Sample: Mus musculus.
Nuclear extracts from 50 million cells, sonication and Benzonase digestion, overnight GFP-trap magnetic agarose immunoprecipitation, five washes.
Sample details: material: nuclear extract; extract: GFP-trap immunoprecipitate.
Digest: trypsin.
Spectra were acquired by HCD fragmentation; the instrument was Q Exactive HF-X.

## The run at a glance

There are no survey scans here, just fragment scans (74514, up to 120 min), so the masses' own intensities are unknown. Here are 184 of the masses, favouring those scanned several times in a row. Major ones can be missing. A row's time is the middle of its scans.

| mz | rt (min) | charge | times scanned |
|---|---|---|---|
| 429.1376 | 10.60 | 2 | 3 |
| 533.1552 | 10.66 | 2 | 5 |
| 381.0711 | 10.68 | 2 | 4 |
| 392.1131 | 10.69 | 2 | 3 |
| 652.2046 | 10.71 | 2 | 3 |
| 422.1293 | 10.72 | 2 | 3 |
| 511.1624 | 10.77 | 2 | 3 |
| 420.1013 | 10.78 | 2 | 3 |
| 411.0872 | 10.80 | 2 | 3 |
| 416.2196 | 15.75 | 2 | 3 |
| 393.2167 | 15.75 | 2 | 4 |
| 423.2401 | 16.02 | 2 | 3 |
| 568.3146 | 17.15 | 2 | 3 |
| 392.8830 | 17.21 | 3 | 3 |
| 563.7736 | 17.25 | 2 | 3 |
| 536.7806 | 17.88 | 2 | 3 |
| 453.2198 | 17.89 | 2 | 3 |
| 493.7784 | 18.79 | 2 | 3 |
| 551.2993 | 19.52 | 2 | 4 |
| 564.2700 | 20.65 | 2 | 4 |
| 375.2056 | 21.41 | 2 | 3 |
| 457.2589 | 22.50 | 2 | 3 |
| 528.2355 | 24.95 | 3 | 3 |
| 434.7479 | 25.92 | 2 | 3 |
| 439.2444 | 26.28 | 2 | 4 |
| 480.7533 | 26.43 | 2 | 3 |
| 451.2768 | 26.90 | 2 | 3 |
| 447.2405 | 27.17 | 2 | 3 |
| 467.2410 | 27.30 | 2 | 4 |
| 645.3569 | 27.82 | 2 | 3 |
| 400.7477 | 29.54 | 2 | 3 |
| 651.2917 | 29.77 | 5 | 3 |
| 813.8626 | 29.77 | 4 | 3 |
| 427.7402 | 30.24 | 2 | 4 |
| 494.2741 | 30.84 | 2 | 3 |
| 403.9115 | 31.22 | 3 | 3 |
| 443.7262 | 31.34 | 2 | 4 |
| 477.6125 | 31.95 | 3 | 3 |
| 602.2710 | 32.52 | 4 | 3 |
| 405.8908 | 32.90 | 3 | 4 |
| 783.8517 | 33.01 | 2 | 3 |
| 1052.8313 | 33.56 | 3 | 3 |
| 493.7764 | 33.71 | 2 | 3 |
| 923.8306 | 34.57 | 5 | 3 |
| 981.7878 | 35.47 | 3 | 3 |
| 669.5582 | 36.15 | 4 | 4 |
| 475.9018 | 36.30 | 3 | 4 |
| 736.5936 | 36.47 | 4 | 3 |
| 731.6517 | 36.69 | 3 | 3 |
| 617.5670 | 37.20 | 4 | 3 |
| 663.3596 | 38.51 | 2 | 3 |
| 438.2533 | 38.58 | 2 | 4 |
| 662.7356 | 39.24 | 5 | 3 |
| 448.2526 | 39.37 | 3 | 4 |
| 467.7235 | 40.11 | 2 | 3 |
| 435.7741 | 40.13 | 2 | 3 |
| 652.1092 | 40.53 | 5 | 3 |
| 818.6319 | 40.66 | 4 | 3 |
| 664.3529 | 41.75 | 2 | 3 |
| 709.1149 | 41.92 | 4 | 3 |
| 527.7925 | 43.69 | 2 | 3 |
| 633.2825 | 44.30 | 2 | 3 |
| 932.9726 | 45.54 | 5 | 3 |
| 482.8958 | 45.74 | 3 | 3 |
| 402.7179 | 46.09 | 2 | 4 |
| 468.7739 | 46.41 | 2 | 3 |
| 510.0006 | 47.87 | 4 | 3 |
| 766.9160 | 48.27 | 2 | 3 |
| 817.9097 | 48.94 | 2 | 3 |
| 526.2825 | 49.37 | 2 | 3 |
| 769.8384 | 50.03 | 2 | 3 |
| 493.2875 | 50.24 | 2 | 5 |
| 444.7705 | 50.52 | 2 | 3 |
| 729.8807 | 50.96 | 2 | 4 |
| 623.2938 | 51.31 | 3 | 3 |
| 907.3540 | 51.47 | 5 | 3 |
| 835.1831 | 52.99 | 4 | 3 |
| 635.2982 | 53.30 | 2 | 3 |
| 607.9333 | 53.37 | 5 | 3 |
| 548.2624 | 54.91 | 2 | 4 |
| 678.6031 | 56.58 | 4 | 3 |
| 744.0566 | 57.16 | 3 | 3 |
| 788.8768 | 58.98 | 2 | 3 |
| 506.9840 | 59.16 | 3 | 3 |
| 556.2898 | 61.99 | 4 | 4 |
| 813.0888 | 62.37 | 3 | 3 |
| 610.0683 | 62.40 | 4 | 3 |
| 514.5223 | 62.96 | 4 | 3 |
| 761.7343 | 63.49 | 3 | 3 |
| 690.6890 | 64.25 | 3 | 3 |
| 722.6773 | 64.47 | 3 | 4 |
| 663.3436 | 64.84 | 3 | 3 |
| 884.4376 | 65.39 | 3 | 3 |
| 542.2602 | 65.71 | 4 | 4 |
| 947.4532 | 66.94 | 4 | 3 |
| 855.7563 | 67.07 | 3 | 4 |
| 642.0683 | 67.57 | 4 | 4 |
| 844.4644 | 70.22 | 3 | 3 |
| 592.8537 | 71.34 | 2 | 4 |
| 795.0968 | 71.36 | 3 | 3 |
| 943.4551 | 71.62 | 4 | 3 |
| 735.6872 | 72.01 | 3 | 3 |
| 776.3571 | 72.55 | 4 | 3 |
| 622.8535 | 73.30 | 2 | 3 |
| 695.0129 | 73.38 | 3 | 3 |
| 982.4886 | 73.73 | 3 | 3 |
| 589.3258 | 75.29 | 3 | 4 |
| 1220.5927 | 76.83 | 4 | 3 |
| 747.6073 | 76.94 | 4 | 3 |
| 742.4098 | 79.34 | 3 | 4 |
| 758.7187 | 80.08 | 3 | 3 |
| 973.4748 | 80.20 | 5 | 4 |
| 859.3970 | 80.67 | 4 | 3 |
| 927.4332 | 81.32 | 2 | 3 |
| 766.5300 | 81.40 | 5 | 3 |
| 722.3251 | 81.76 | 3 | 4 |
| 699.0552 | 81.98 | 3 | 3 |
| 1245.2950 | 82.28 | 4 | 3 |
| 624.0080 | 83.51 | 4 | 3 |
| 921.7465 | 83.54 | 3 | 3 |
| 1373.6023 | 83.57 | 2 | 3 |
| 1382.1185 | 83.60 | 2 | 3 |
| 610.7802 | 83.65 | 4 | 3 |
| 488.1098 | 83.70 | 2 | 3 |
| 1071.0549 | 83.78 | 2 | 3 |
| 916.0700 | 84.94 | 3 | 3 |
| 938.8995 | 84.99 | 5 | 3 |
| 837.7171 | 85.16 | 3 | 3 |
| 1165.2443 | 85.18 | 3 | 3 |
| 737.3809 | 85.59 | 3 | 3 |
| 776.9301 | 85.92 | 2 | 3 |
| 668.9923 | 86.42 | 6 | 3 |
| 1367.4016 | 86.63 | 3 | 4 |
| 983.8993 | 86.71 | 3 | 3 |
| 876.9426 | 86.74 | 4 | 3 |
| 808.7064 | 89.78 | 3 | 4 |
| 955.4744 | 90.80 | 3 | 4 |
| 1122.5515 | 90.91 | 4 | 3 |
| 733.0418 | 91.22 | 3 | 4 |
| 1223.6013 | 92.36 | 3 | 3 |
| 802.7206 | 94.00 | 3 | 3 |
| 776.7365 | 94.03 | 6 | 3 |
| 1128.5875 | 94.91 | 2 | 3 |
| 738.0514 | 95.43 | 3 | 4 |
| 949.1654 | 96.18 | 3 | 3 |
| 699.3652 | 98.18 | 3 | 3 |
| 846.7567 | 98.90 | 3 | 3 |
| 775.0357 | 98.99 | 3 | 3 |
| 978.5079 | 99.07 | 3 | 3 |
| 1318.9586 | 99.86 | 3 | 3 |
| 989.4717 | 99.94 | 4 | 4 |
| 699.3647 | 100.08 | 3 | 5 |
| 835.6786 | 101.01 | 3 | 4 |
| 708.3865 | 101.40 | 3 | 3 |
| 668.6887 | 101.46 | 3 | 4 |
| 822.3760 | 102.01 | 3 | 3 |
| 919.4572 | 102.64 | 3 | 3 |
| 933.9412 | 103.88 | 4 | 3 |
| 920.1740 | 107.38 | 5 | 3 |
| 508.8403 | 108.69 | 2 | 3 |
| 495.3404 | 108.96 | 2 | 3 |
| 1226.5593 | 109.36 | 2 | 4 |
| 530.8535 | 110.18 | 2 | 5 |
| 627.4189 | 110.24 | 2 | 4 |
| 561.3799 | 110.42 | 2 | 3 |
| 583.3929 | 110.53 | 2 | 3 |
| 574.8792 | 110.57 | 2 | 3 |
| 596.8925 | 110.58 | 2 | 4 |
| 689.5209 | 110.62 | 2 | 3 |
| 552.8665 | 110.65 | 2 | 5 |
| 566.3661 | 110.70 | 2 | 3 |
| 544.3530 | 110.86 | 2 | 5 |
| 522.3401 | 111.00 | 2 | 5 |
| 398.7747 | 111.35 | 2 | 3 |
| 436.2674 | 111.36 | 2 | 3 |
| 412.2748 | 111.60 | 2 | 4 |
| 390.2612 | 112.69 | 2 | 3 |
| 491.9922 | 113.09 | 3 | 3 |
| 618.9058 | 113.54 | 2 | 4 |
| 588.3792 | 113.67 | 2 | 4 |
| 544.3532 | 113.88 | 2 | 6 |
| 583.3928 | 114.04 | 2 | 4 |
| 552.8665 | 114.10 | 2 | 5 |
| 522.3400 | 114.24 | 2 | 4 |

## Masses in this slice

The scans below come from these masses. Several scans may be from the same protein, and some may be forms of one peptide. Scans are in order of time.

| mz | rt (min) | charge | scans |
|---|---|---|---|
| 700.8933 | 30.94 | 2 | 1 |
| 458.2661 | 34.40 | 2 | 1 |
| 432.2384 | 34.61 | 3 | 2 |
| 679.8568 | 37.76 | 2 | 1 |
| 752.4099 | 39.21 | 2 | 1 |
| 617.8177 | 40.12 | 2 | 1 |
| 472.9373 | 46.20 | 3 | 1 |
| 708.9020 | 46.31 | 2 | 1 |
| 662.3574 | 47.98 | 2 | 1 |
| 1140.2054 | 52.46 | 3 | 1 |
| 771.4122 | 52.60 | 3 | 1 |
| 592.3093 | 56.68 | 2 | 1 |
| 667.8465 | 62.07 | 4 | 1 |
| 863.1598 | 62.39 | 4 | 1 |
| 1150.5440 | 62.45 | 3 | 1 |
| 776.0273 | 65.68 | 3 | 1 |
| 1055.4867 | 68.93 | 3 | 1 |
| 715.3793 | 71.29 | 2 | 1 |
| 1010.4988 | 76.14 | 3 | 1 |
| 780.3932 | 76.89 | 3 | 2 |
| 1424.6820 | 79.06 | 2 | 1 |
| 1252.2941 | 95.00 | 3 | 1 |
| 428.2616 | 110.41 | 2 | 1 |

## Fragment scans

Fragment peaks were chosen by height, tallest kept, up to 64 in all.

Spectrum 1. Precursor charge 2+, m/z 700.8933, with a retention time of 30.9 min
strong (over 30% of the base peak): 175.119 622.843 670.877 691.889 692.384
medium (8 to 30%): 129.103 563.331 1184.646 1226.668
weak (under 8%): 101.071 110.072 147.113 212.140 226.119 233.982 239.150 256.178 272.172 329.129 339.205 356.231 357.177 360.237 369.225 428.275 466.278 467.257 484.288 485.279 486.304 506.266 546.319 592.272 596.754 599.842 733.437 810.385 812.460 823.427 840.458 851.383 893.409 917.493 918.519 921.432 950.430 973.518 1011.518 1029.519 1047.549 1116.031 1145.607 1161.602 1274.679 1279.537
Assignments:
y1	175.119
b2-NH3	239.150
b2	256.178
y3	428.275
b4-H2O	466.278
b4-NH3	467.257
b4	484.288
prec-H2O++	691.889
prec-NH3++	692.384
y8	917.493
b9	973.518
y9-NH3	1029.519
y10	1145.607
b11	1226.668
Best match: VRVELSTGMPRR
How sure: 90%

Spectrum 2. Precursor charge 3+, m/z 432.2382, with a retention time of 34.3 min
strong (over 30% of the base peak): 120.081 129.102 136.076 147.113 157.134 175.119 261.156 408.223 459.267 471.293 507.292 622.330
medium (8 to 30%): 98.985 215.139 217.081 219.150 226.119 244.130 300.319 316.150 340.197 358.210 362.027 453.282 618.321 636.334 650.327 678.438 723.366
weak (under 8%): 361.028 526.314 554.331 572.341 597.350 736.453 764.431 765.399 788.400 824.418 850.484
Assignments:
imm(F)	120.081
y1-H2O	129.102
y1	147.113
IT internal	215.139
SE internal	217.081
y2-NH3	244.130
y2	261.156
SEV internal	316.150
b4-H2O	340.197
b4	358.210
y3	408.223
b5-H2O	453.282
b5	471.293
y4	507.292
b6-H2O	554.331
b6	572.341
y5-H2O	618.321
y5	636.334
y6	723.366
y7	824.418
Best match: KAASITSEVFNK
How sure: 99%

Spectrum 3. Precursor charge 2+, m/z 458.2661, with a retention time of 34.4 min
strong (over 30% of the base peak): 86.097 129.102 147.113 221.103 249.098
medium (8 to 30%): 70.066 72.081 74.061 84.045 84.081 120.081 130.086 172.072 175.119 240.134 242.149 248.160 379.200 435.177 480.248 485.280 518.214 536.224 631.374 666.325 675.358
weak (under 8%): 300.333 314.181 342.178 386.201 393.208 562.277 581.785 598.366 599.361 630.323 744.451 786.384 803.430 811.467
Assignments:
imm(V)	72.081
imm(T)	74.061
imm(K-NH3)	84.081
imm(L/I)	86.097
y1-H2O	129.102
y1-NH3	130.086
y1	147.113
b2	172.072
a4	314.181
b4	342.178
IGTN internal	386.201
y6	631.374
y7	744.451
Best match: NGIGTNLVK
How sure: 65%

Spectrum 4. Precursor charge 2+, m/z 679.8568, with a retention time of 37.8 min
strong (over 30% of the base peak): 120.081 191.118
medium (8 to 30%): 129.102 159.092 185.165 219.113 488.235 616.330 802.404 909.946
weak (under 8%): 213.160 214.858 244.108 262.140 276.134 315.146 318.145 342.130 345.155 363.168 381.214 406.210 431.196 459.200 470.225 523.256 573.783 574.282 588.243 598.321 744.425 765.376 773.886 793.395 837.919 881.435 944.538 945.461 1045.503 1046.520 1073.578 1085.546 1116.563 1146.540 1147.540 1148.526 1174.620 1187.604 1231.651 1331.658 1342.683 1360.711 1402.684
Assignments:
imm(W)	159.092
a2	185.165
b2	213.160
y10++	573.783
y10++ M+1	574.282
y5	616.330
y6	802.404
y10	1146.540
Best match: VIGGMVWNPVMR
How sure: 25%
Apparently also in the isolation window: FAGSAGWEGTESLKKPEDK (3+, m/z 679.67): b2 219.113, y2 262.140, b3 276.134, b4 363.168, y4 488.235, y6 744.425, y8 944.538, y9 1073.578, y11 1231.651

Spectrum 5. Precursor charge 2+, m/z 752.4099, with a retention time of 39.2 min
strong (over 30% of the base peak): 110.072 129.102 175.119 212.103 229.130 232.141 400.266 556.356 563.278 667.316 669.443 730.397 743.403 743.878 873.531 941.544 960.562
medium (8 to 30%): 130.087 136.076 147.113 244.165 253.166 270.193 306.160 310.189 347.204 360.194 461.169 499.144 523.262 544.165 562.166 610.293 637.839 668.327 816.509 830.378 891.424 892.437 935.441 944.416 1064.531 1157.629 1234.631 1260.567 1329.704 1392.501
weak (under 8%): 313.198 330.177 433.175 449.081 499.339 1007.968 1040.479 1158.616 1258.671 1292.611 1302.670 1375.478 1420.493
Assignments:
y1	175.119
y2-NH3	229.130
b2-NH3	253.166
b2	270.193
b3-NH3	310.189
y3-NH3	330.177
y3	347.204
y5	563.278
prec-H2O++	743.403
y8	892.437
b9	941.544
y10	1064.531
b11	1157.629
y12	1234.631
b12	1258.671
b13	1329.704
Best match: LRGLATTLDSETAR
How sure: 99%

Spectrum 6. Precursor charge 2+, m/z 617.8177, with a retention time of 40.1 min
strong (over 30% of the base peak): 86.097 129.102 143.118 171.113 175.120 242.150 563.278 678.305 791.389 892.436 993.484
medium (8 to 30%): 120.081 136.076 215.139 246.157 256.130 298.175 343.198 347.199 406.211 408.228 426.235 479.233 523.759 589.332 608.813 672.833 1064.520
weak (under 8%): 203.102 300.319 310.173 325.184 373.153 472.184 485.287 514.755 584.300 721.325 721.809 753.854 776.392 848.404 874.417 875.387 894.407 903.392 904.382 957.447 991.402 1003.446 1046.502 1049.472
Against scan 5, the neutral mass is about 269.18 Da lighter. Shared peaks include that scan's y1, y3, y5, y8 and y10.
Assignments:
imm(L/I)	86.097
a2	143.118
b2	171.113
y1	175.120
TT internal	203.102
TL internal	215.139
b3	242.150
y2	246.157
b4-H2O	325.184
b4	343.198
y3	347.199
b5-H2O	426.235
y10-H2O++	523.759
y5	563.278
prec-H2O++	608.813
y6	678.305
y7	791.389
y8	892.436
y9	993.484
y10-H2O	1046.502
y10	1064.520
Best match: GLATTLDSETAR
How sure: 99%

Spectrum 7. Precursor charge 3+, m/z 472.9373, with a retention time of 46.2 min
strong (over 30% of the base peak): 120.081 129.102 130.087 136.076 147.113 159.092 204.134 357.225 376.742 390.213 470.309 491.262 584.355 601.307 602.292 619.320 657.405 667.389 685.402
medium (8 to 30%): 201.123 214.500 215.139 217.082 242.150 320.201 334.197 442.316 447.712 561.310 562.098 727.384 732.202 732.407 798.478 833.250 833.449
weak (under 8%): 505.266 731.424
Assignments:
b2-NH3++	120.081
y1-H2O	129.102
y1-NH3	130.087
y1	147.113
imm(W)	159.092
VT internal	201.123
y2	204.134
TL internal	215.139
LQ internal	242.150
b6-H2O++	334.197
b3	357.225
y3	390.213
a4	442.316
b4	470.309
y4	491.262
b5	584.355
y5-H2O	601.307
y5-NH3	602.292
y5	619.320
a6	657.405
b6-H2O	667.389
b6	685.402
y6	732.407
b7	798.478
y7	833.449
Best match: RVTLNTLQTWGK
How sure: 99%

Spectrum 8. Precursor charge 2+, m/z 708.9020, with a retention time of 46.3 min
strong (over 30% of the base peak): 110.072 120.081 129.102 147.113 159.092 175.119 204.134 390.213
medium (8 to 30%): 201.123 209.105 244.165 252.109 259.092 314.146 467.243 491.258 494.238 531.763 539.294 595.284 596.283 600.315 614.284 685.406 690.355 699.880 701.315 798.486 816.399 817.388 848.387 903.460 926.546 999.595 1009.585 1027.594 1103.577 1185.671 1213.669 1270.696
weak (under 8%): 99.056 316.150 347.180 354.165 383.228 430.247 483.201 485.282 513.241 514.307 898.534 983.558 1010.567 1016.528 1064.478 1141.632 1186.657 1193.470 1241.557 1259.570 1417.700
Same neutral mass as scan 7, at another charge and at about the same time. Shared peaks include scan 7's b6, b7, y1, y2, y3 and y4.
Assignments:
y1-H2O	129.102
y1	147.113
imm(W)	159.092
y2	204.134
y3	390.213
y4	491.258
b9++	514.307
b6	685.406
b7	798.486
b8	926.546
a9	999.595
b9-H2O	1009.585
b9-NH3	1010.567
b9	1027.594
a10	1185.671
b10	1213.669
b11	1270.696
Best match: RVTLNTLQTWGK
How sure: 99%

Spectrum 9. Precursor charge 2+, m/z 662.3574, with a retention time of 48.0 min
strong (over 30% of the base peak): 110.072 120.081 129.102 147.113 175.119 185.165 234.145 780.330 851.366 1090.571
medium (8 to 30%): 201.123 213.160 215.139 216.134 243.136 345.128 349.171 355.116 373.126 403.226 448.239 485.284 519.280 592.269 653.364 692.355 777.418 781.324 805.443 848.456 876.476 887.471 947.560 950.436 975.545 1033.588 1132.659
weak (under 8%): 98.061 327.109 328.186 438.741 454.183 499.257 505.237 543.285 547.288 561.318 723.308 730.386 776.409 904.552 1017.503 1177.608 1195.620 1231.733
Assignments:
y1-H2O	129.102
y1	147.113
y2-H2O	216.134
y2	234.145
y3	349.171
b7++	403.226
b8++	438.741
y4	448.239
y5	519.280
y10-NH3++	547.288
b5	561.318
b6	692.355
b7	805.443
b8	876.476
b9	975.545
b10	1090.571
b11	1177.608
Best match: RGYIAMLAVDSK
How sure: 99%

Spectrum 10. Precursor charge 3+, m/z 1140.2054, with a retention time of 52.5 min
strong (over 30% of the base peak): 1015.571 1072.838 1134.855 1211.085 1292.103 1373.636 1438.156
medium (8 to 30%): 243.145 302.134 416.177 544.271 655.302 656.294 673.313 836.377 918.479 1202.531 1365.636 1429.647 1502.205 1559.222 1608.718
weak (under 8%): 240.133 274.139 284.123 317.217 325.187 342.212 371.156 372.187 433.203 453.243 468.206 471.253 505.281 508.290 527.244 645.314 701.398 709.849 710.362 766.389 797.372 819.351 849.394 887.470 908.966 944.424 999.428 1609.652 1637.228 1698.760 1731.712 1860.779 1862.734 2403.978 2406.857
Assignments:
NK internal	243.145
a3	274.139
b3-H2O	284.123
b3	302.134
y3	317.217
VNK internal	342.212
NKE internal	372.187
b4	416.177
VNKE internal	471.253
y5	505.281
y10++	508.290
b5-NH3	527.244
b5	544.271
a6	645.314
b6-H2O	655.302
b6-NH3	656.294
b6	673.313
y7	701.398
y14++	709.849
y15++	766.389
b7-NH3	819.351
b7	836.377
y17++	908.966
b15++	944.424
b8	999.428
y10	1015.571
b20++	1202.531
y23++	1292.103
y24++	1373.636
y25-NH3++	1429.647
y25++	1438.156
y26++	1502.205
y27++	1559.222
Best match: SDVNKEYYTQNMEREISNSDGTRPVGMLGK
How sure: 90%

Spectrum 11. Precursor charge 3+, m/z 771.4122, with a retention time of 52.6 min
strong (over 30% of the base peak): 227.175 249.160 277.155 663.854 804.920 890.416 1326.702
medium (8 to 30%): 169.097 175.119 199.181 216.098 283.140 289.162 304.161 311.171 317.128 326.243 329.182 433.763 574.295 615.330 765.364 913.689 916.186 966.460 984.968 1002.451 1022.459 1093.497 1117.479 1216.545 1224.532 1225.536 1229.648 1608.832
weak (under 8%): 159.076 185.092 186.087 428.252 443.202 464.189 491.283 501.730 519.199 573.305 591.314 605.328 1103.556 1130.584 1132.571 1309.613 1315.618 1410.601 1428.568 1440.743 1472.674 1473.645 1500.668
Assignments:
AS internal	159.076
PA internal	169.097
y1	175.119
AN internal	186.087
II-CO internal	199.181
SQ internal	216.098
II internal	227.175
a2	249.160
b2	277.155
PAN internal	283.140
y2	304.161
y5-NH3++	329.182
ISQV internal	428.252
b5	605.328
y11++	615.330
y12++	663.854
y15++	804.920
y11	1229.648
y12	1326.702
y13	1440.743
y15	1608.832
Best match: YIISQVPANPPQTAASLKEER
How sure: 90%

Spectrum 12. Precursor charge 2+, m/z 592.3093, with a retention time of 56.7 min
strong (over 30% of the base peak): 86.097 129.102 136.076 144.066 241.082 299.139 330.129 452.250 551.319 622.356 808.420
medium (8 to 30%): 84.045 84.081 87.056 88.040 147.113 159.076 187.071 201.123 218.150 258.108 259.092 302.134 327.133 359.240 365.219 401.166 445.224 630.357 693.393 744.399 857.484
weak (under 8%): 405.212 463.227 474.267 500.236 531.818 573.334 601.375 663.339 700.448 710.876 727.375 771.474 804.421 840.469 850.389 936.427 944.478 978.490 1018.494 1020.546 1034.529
Assignments:
imm(L/I)	86.097
imm(N)	87.056
imm(D)	88.040
imm(Y)	136.076
a2	299.139
b2	327.133
y3	359.240
y4	474.267
y5	573.334
y6	630.357
y7-NH3	727.375
y7	744.399
y8	857.484
y9	1020.546
Best match: YYLNGVDALR
How sure: 99%

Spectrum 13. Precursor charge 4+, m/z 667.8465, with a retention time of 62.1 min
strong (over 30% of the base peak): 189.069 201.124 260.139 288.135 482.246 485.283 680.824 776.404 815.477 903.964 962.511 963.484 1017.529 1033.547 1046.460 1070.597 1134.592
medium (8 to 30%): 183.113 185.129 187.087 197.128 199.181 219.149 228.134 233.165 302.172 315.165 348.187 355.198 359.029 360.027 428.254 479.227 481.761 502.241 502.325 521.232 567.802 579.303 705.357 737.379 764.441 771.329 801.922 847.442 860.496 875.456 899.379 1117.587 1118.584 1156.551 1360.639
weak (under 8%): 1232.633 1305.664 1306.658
Assignments:
b2	189.069
a3	260.139
b3	288.135
SIN internal	315.165
KPE internal	355.198
SINL internal	428.254
y14++	801.922
y15++	875.456
y16++	903.964
y18++	1017.529
y20++	1117.587
Best match: GMVFSINLGFSDLTNKEGKKPEEK
How sure: 90%
Apparently also in the isolation window: TWFQEYMNSK (2+, m/z 667.30): y3 348.187, y4 479.227, y6 771.329, y8 1046.460

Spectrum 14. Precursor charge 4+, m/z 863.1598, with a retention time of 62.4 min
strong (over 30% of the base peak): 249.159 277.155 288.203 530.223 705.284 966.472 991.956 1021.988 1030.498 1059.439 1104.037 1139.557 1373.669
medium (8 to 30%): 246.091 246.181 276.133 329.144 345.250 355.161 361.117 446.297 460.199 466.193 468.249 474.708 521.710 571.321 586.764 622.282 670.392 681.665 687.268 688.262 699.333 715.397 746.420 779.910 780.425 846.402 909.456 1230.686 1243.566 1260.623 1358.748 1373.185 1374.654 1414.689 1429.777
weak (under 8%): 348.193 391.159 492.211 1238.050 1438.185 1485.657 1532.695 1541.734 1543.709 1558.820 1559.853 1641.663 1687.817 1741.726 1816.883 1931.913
Assignments:
b2	246.091
y2	246.181
FQ internal	276.133
EAQ internal	329.144
y3	345.250
PEQ internal	355.161
b3	361.117
FQD internal	391.159
y4	446.297
b8++	466.193
b9-NH3++	521.710
b9++	530.223
b10++	586.764
b11++	622.282
b6-H2O	687.268
b6-NH3	688.262
b6	705.284
y12++	715.397
y6	746.420
y13++	779.910
y16++	966.472
y17-NH3++	1021.988
y17++	1030.498
b9	1059.439
y18++	1104.037
y19++	1139.557
y10	1230.686
b11	1243.566
y11	1358.748
y23++	1373.185
y12	1429.777
y13	1558.820
y15	1816.883
y16	1931.913
Best match: MNDSKEPEQIAFQDEEEAQLNKENWTVVK
How sure: 99%

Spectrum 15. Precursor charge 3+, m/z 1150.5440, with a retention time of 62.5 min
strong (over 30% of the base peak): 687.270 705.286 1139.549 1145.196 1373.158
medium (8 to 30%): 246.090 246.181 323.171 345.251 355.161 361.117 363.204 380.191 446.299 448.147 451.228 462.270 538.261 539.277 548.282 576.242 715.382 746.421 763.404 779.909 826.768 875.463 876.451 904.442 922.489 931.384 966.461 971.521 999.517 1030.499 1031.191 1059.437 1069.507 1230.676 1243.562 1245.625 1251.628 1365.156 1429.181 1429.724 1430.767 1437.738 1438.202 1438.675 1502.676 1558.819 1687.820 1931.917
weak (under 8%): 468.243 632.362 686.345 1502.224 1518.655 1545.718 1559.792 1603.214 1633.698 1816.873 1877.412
Same neutral mass as scan 14, in a different charge state and at about the same time. Shared peaks include scan 14's y13, y13++, y15, y16, y16++, y17++, y19++ and y23++.
Assignments:
b2	246.090
y2	246.181
y3	345.251
PEQ internal	355.161
b3	361.117
y4	446.299
b4	448.147
PEQI internal	468.243
PEQIA internal	539.277
b5	576.242
PEQIAF internal	686.345
b6-H2O	687.270
b6	705.286
y12++	715.382
y6	746.421
y13++	779.909
y7	875.463
b8	931.384
y16++	966.461
y17++	1030.499
b9	1059.437
y19++	1139.549
y10	1230.676
b11	1243.562
y21-NH3++	1251.628
y23++	1373.158
y24-NH3++	1429.181
b25++	1502.676
y13	1558.819
b14	1633.698
y15	1816.873
y16	1931.917
Best match: MNDSKEPEQIAFQDEEEAQLNKENWTVVK
How sure: 99%

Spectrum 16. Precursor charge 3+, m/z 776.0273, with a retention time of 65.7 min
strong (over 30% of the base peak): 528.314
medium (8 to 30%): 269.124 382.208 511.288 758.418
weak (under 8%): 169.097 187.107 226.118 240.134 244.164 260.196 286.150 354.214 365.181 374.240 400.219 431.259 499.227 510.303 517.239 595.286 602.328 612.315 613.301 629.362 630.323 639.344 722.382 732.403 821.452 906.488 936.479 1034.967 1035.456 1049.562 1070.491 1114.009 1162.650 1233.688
Assignments:
b2-H2O	169.097
b2	187.107
b3-H2O	240.134
y3-NH3	354.214
y17++	1034.967
y18++	1070.491
y19++	1114.009
Best match: VSAFNSWFENAEEDLTDPVR
How sure: 60%

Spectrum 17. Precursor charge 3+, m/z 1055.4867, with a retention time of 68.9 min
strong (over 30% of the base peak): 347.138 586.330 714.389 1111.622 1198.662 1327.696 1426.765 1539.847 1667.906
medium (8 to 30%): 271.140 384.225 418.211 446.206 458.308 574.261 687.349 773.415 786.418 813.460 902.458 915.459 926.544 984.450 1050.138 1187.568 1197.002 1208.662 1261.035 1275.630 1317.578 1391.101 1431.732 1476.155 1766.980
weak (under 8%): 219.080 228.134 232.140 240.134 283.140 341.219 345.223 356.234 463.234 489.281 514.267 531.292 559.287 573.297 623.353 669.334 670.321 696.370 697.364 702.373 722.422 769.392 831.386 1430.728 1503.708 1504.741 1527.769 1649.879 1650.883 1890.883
Assignments:
y2	232.140
b3	271.140
y3	345.223
b4	384.225
y4	458.308
b5-NH3	514.267
b5	531.292
y10++	573.297
y6	702.373
y7	773.415
y14++	831.386
y8	902.458
y25+++	984.450
y20++	1197.002
y21++	1261.035
y22++	1317.578
y23++	1391.101
y25++	1476.155
b13	1503.708
Best match: NVGIFLKNEDDEEEEEEKDEAEDLLGR
How sure: 99%

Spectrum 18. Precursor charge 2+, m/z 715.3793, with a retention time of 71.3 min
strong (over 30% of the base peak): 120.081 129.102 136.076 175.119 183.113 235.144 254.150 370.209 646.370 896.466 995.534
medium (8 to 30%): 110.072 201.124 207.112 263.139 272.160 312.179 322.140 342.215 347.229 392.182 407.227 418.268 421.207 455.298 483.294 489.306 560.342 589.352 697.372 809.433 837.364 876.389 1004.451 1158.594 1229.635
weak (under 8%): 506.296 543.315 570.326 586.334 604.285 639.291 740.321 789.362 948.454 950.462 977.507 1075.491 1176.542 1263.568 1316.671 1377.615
Assignments:
imm(Y)	136.076
y1	175.119
b2-H2O	183.113
b2	201.124
YV-CO internal	235.144
b3-H2O	254.150
YV internal	263.139
b3	272.160
SAY internal	322.140
SAYV internal	421.207
y5	589.352
y6	646.370
y7	809.433
y8	896.466
y9	995.534
y10	1158.594
y11	1229.635
y12	1316.671
Best match: LSAYVSYGGLLMR
How sure: 99%

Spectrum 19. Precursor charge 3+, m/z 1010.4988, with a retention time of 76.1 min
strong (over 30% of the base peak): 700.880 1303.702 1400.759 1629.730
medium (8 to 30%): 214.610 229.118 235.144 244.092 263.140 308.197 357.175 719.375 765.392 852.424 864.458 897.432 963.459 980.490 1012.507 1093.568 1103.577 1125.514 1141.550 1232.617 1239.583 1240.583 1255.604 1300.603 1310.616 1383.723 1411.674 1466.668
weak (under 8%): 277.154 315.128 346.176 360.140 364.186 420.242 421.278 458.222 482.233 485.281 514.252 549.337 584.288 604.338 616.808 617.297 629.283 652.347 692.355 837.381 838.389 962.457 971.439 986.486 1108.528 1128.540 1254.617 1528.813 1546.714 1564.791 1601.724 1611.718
Assignments:
VE internal	229.118
GAD internal	244.092
YL internal	277.154
PPI internal	308.197
AGAD internal	315.128
y6-NH3++	346.176
y9-NH3++	482.233
PSTVE internal	514.252
PPIIQ internal	549.337
b6	604.338
b12++	616.808
y12++	652.347
y13++	700.880
b7	719.375
y7	765.392
y8	852.424
y9-H2O	962.457
y9-NH3	963.459
y9	980.490
b10-H2O	986.486
y10	1093.568
b11	1103.577
b12	1232.617
y23-NH3++	1240.583
y12	1303.702
y13-NH3	1383.723
y13	1400.759
b14	1466.668
b15-H2O	1611.718
b15	1629.730
Best match: KYLAGADPSTVEMCYPPIIQSGGNYNLK
How sure: 90%

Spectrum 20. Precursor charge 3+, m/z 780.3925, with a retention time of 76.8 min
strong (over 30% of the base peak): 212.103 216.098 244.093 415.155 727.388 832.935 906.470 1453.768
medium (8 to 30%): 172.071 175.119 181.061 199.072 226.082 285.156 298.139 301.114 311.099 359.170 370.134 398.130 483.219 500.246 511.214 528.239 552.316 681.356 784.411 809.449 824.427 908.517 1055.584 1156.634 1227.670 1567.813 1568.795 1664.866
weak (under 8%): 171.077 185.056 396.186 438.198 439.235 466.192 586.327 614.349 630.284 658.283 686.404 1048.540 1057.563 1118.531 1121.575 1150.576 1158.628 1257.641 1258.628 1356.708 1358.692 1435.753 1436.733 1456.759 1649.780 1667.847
Assignments:
GN internal	172.071
y1	175.119
PN internal	212.103
a2	216.098
b2-H2O	226.082
b2	244.093
GNI internal	285.156
PEA internal	298.139
b3	301.114
FPN internal	359.170
b4-NH3	398.130
b4	415.155
PNPE internal	438.198
y3	439.235
a5	500.246
b5-NH3	511.214
b5	528.239
y4	552.316
y10++	614.349
b6-NH3	658.283
y5	681.356
y12++	727.388
y13++	784.411
y6	809.449
y14-NH3++	824.427
y14++	832.935
y15++	906.470
y7	908.517
y18++	1048.540
y8	1055.584
y9	1156.634
y10	1227.670
y11	1356.708
y12-H2O	1435.753
y12-NH3	1436.733
y12	1453.768
y13	1567.813
y14	1664.866
Best match: NEGNIFPNPEATFVKEITYR
How sure: 99%

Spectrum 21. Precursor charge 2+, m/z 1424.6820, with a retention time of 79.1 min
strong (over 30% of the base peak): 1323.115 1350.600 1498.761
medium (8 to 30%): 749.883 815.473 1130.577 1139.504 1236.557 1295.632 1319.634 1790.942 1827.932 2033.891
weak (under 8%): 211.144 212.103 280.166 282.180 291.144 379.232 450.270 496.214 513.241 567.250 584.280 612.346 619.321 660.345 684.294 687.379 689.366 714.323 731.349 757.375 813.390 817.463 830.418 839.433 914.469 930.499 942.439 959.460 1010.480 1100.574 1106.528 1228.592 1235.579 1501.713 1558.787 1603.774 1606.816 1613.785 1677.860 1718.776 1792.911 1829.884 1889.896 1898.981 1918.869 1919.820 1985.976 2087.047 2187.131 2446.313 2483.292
Assignments:
b2	212.103
b3-H2O	291.144
b5-NH3	496.214
b5	513.241
b6-NH3	567.250
b6	584.280
PGFAFV internal	619.321
PRDAED internal	684.294
b7-NH3	714.323
b7	731.349
y14++	749.883
b8-NH3	813.390
y8	815.473
b8	830.418
y9	930.499
b9-NH3	942.439
b9	959.460
b10	1106.528
y11	1130.577
b11	1235.579
b24++	1323.115
b12	1350.600
y14	1498.761
y15	1613.785
b15	1718.776
y17	1889.896
b17	1918.869
b18	2033.891
Best match: NPPGFAFVEFEDPRDAEDAVRGLDGK
How sure: 99%

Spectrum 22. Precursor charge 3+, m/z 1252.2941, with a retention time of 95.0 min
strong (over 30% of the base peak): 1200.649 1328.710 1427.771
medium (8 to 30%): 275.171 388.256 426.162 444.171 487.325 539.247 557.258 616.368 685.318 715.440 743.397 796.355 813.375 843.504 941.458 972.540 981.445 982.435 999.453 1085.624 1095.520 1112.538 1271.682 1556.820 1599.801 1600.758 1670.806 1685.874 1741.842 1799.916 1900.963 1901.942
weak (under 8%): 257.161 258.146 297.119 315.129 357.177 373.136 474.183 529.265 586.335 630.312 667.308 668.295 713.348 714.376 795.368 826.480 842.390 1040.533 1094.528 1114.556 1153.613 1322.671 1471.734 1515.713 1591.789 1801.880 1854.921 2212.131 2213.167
Assignments:
y2-H2O	257.161
y2-NH3	258.146
y2	275.171
b3-H2O	297.119
b3	315.129
NEL internal	357.177
NEE internal	373.136
y3	388.256
b4-H2O	426.162
b4	444.171
TNEE internal	474.183
y4	487.325
a5	529.265
b5-H2O	539.247
b5	557.258
y5	616.368
b6-H2O	667.308
b6-NH3	668.295
b6	685.318
y6	715.440
b7-H2O	795.368
b7-NH3	796.355
b7	813.375
y7	843.504
y8	972.540
b8-H2O	981.445
b8-NH3	982.435
b8	999.453
y9	1085.624
b9-H2O	1094.528
b9-NH3	1095.520
b9	1112.538
y10	1200.649
y11	1271.682
y12	1328.710
y13	1427.771
y14	1556.820
y28++	1599.801
b14	1670.806
y15	1685.874
b15	1741.842
y16	1799.916
b16	1854.921
y17	1900.963
Best match: EANELQQWITEKEAALTNEEVGADLEQVEVLQK
How sure: 99%

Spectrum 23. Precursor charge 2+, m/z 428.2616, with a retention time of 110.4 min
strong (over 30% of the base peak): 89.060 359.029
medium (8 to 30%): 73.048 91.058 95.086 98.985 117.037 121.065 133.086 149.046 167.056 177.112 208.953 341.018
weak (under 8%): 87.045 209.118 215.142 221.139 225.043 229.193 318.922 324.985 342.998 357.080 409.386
Assignments: none
Best match: none found

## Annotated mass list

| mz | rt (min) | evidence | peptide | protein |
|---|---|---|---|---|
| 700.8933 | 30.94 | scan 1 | VRVELSTGMPRR | Srsf7 |
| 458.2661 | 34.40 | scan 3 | NGIGTNLVK (uncertain) | Naa30, if the peptide is right |
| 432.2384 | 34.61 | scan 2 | KAASITSEVFNK | Supt16h |
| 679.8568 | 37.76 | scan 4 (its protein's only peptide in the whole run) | VIGGMVWNPVMR (only a guess) | Ptpn3, if the peptide is right (rests on one peptide) |
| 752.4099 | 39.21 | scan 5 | LRGLATTLDSETAR | Ska3 |
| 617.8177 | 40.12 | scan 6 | GLATTLDSETAR | Ska3 |
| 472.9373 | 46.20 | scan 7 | RVTLNTLQTWGK | Chaf1b |
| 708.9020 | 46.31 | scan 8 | RVTLNTLQTWGK | Chaf1b |
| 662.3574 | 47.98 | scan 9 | RGYIAMLAVDSK | Naa30 |
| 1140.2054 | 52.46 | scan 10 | SDVNKEYYTQNMEREISNSDGTRPVGMLGK | Rbm22 |
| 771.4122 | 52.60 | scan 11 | YIISQVPANPPQTAASLKEER | Ska3 |
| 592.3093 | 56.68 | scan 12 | YYLNGVDALR | Naa30 |
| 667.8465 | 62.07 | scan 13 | GMVFSINLGFSDLTNKEGKKPEEK | Supt16h |
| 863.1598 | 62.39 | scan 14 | MNDSKEPEQIAFQDEEEAQLNKENWTVVK | Chaf1b |
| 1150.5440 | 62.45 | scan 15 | MNDSKEPEQIAFQDEEEAQLNKENWTVVK | Chaf1b |
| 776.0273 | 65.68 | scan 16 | VSAFNSWFENAEEDLTDPVR (uncertain) | a variant or close relative of Sptan1, if the peptide is right |
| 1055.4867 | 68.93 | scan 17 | NVGIFLKNEDDEEEEEEKDEAEDLLGR | Supt16h |
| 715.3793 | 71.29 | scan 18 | LSAYVSYGGLLMR | Polr2h |
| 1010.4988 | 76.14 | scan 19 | KYLAGADPSTVEMCYPPIIQSGGNYNLK | Supt16h |
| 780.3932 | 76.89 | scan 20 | NEGNIFPNPEATFVKEITYR | Supt16h |
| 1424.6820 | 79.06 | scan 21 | NPPGFAFVEFEDPRDAEDAVRGLDGK | Srsf7 |
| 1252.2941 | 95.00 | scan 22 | EANELQQWITEKEAALTNEEVGADLEQVEVLQK | Sptan1 |
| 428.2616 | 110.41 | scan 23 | unknown | - |

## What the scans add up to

- Scans 1 and 21: 2 peptides of Serine/arginine-rich splicing factor 7 (Srsf7, Q8BL97). These scans cover residues 74-99 and 106-117 of its 267 residues.
- Scans 2, 13, 17, 19 and 20: 5 peptides of FACT complex subunit SPT16 (Supt16h, Q920B9). These scans cover residues 185-196, 229-256, 374-397, 427-453 and 582-601 of its 1047 residues.
- Scans 5, 6 and 11: 3 peptides of SKA complex subunit 3 (Ska3, Q8C263). These scans cover residues 11-24 and 165-185 of its 411 residues.
- Scans 7, 8, 14 and 15: 2 peptides of Chromatin assembly factor 1 subunit B (Chaf1b, Q9D0N7). These scans cover residues 95-123 and 490-501 of its 572 residues.
- Scans 9 and 12: 2 peptides of N-alpha-acetyltransferase 30 (Naa30, Q8CES0). These scans cover residues 283-294 and 349-358 of its 364 residues. Scan 3 may belong here too.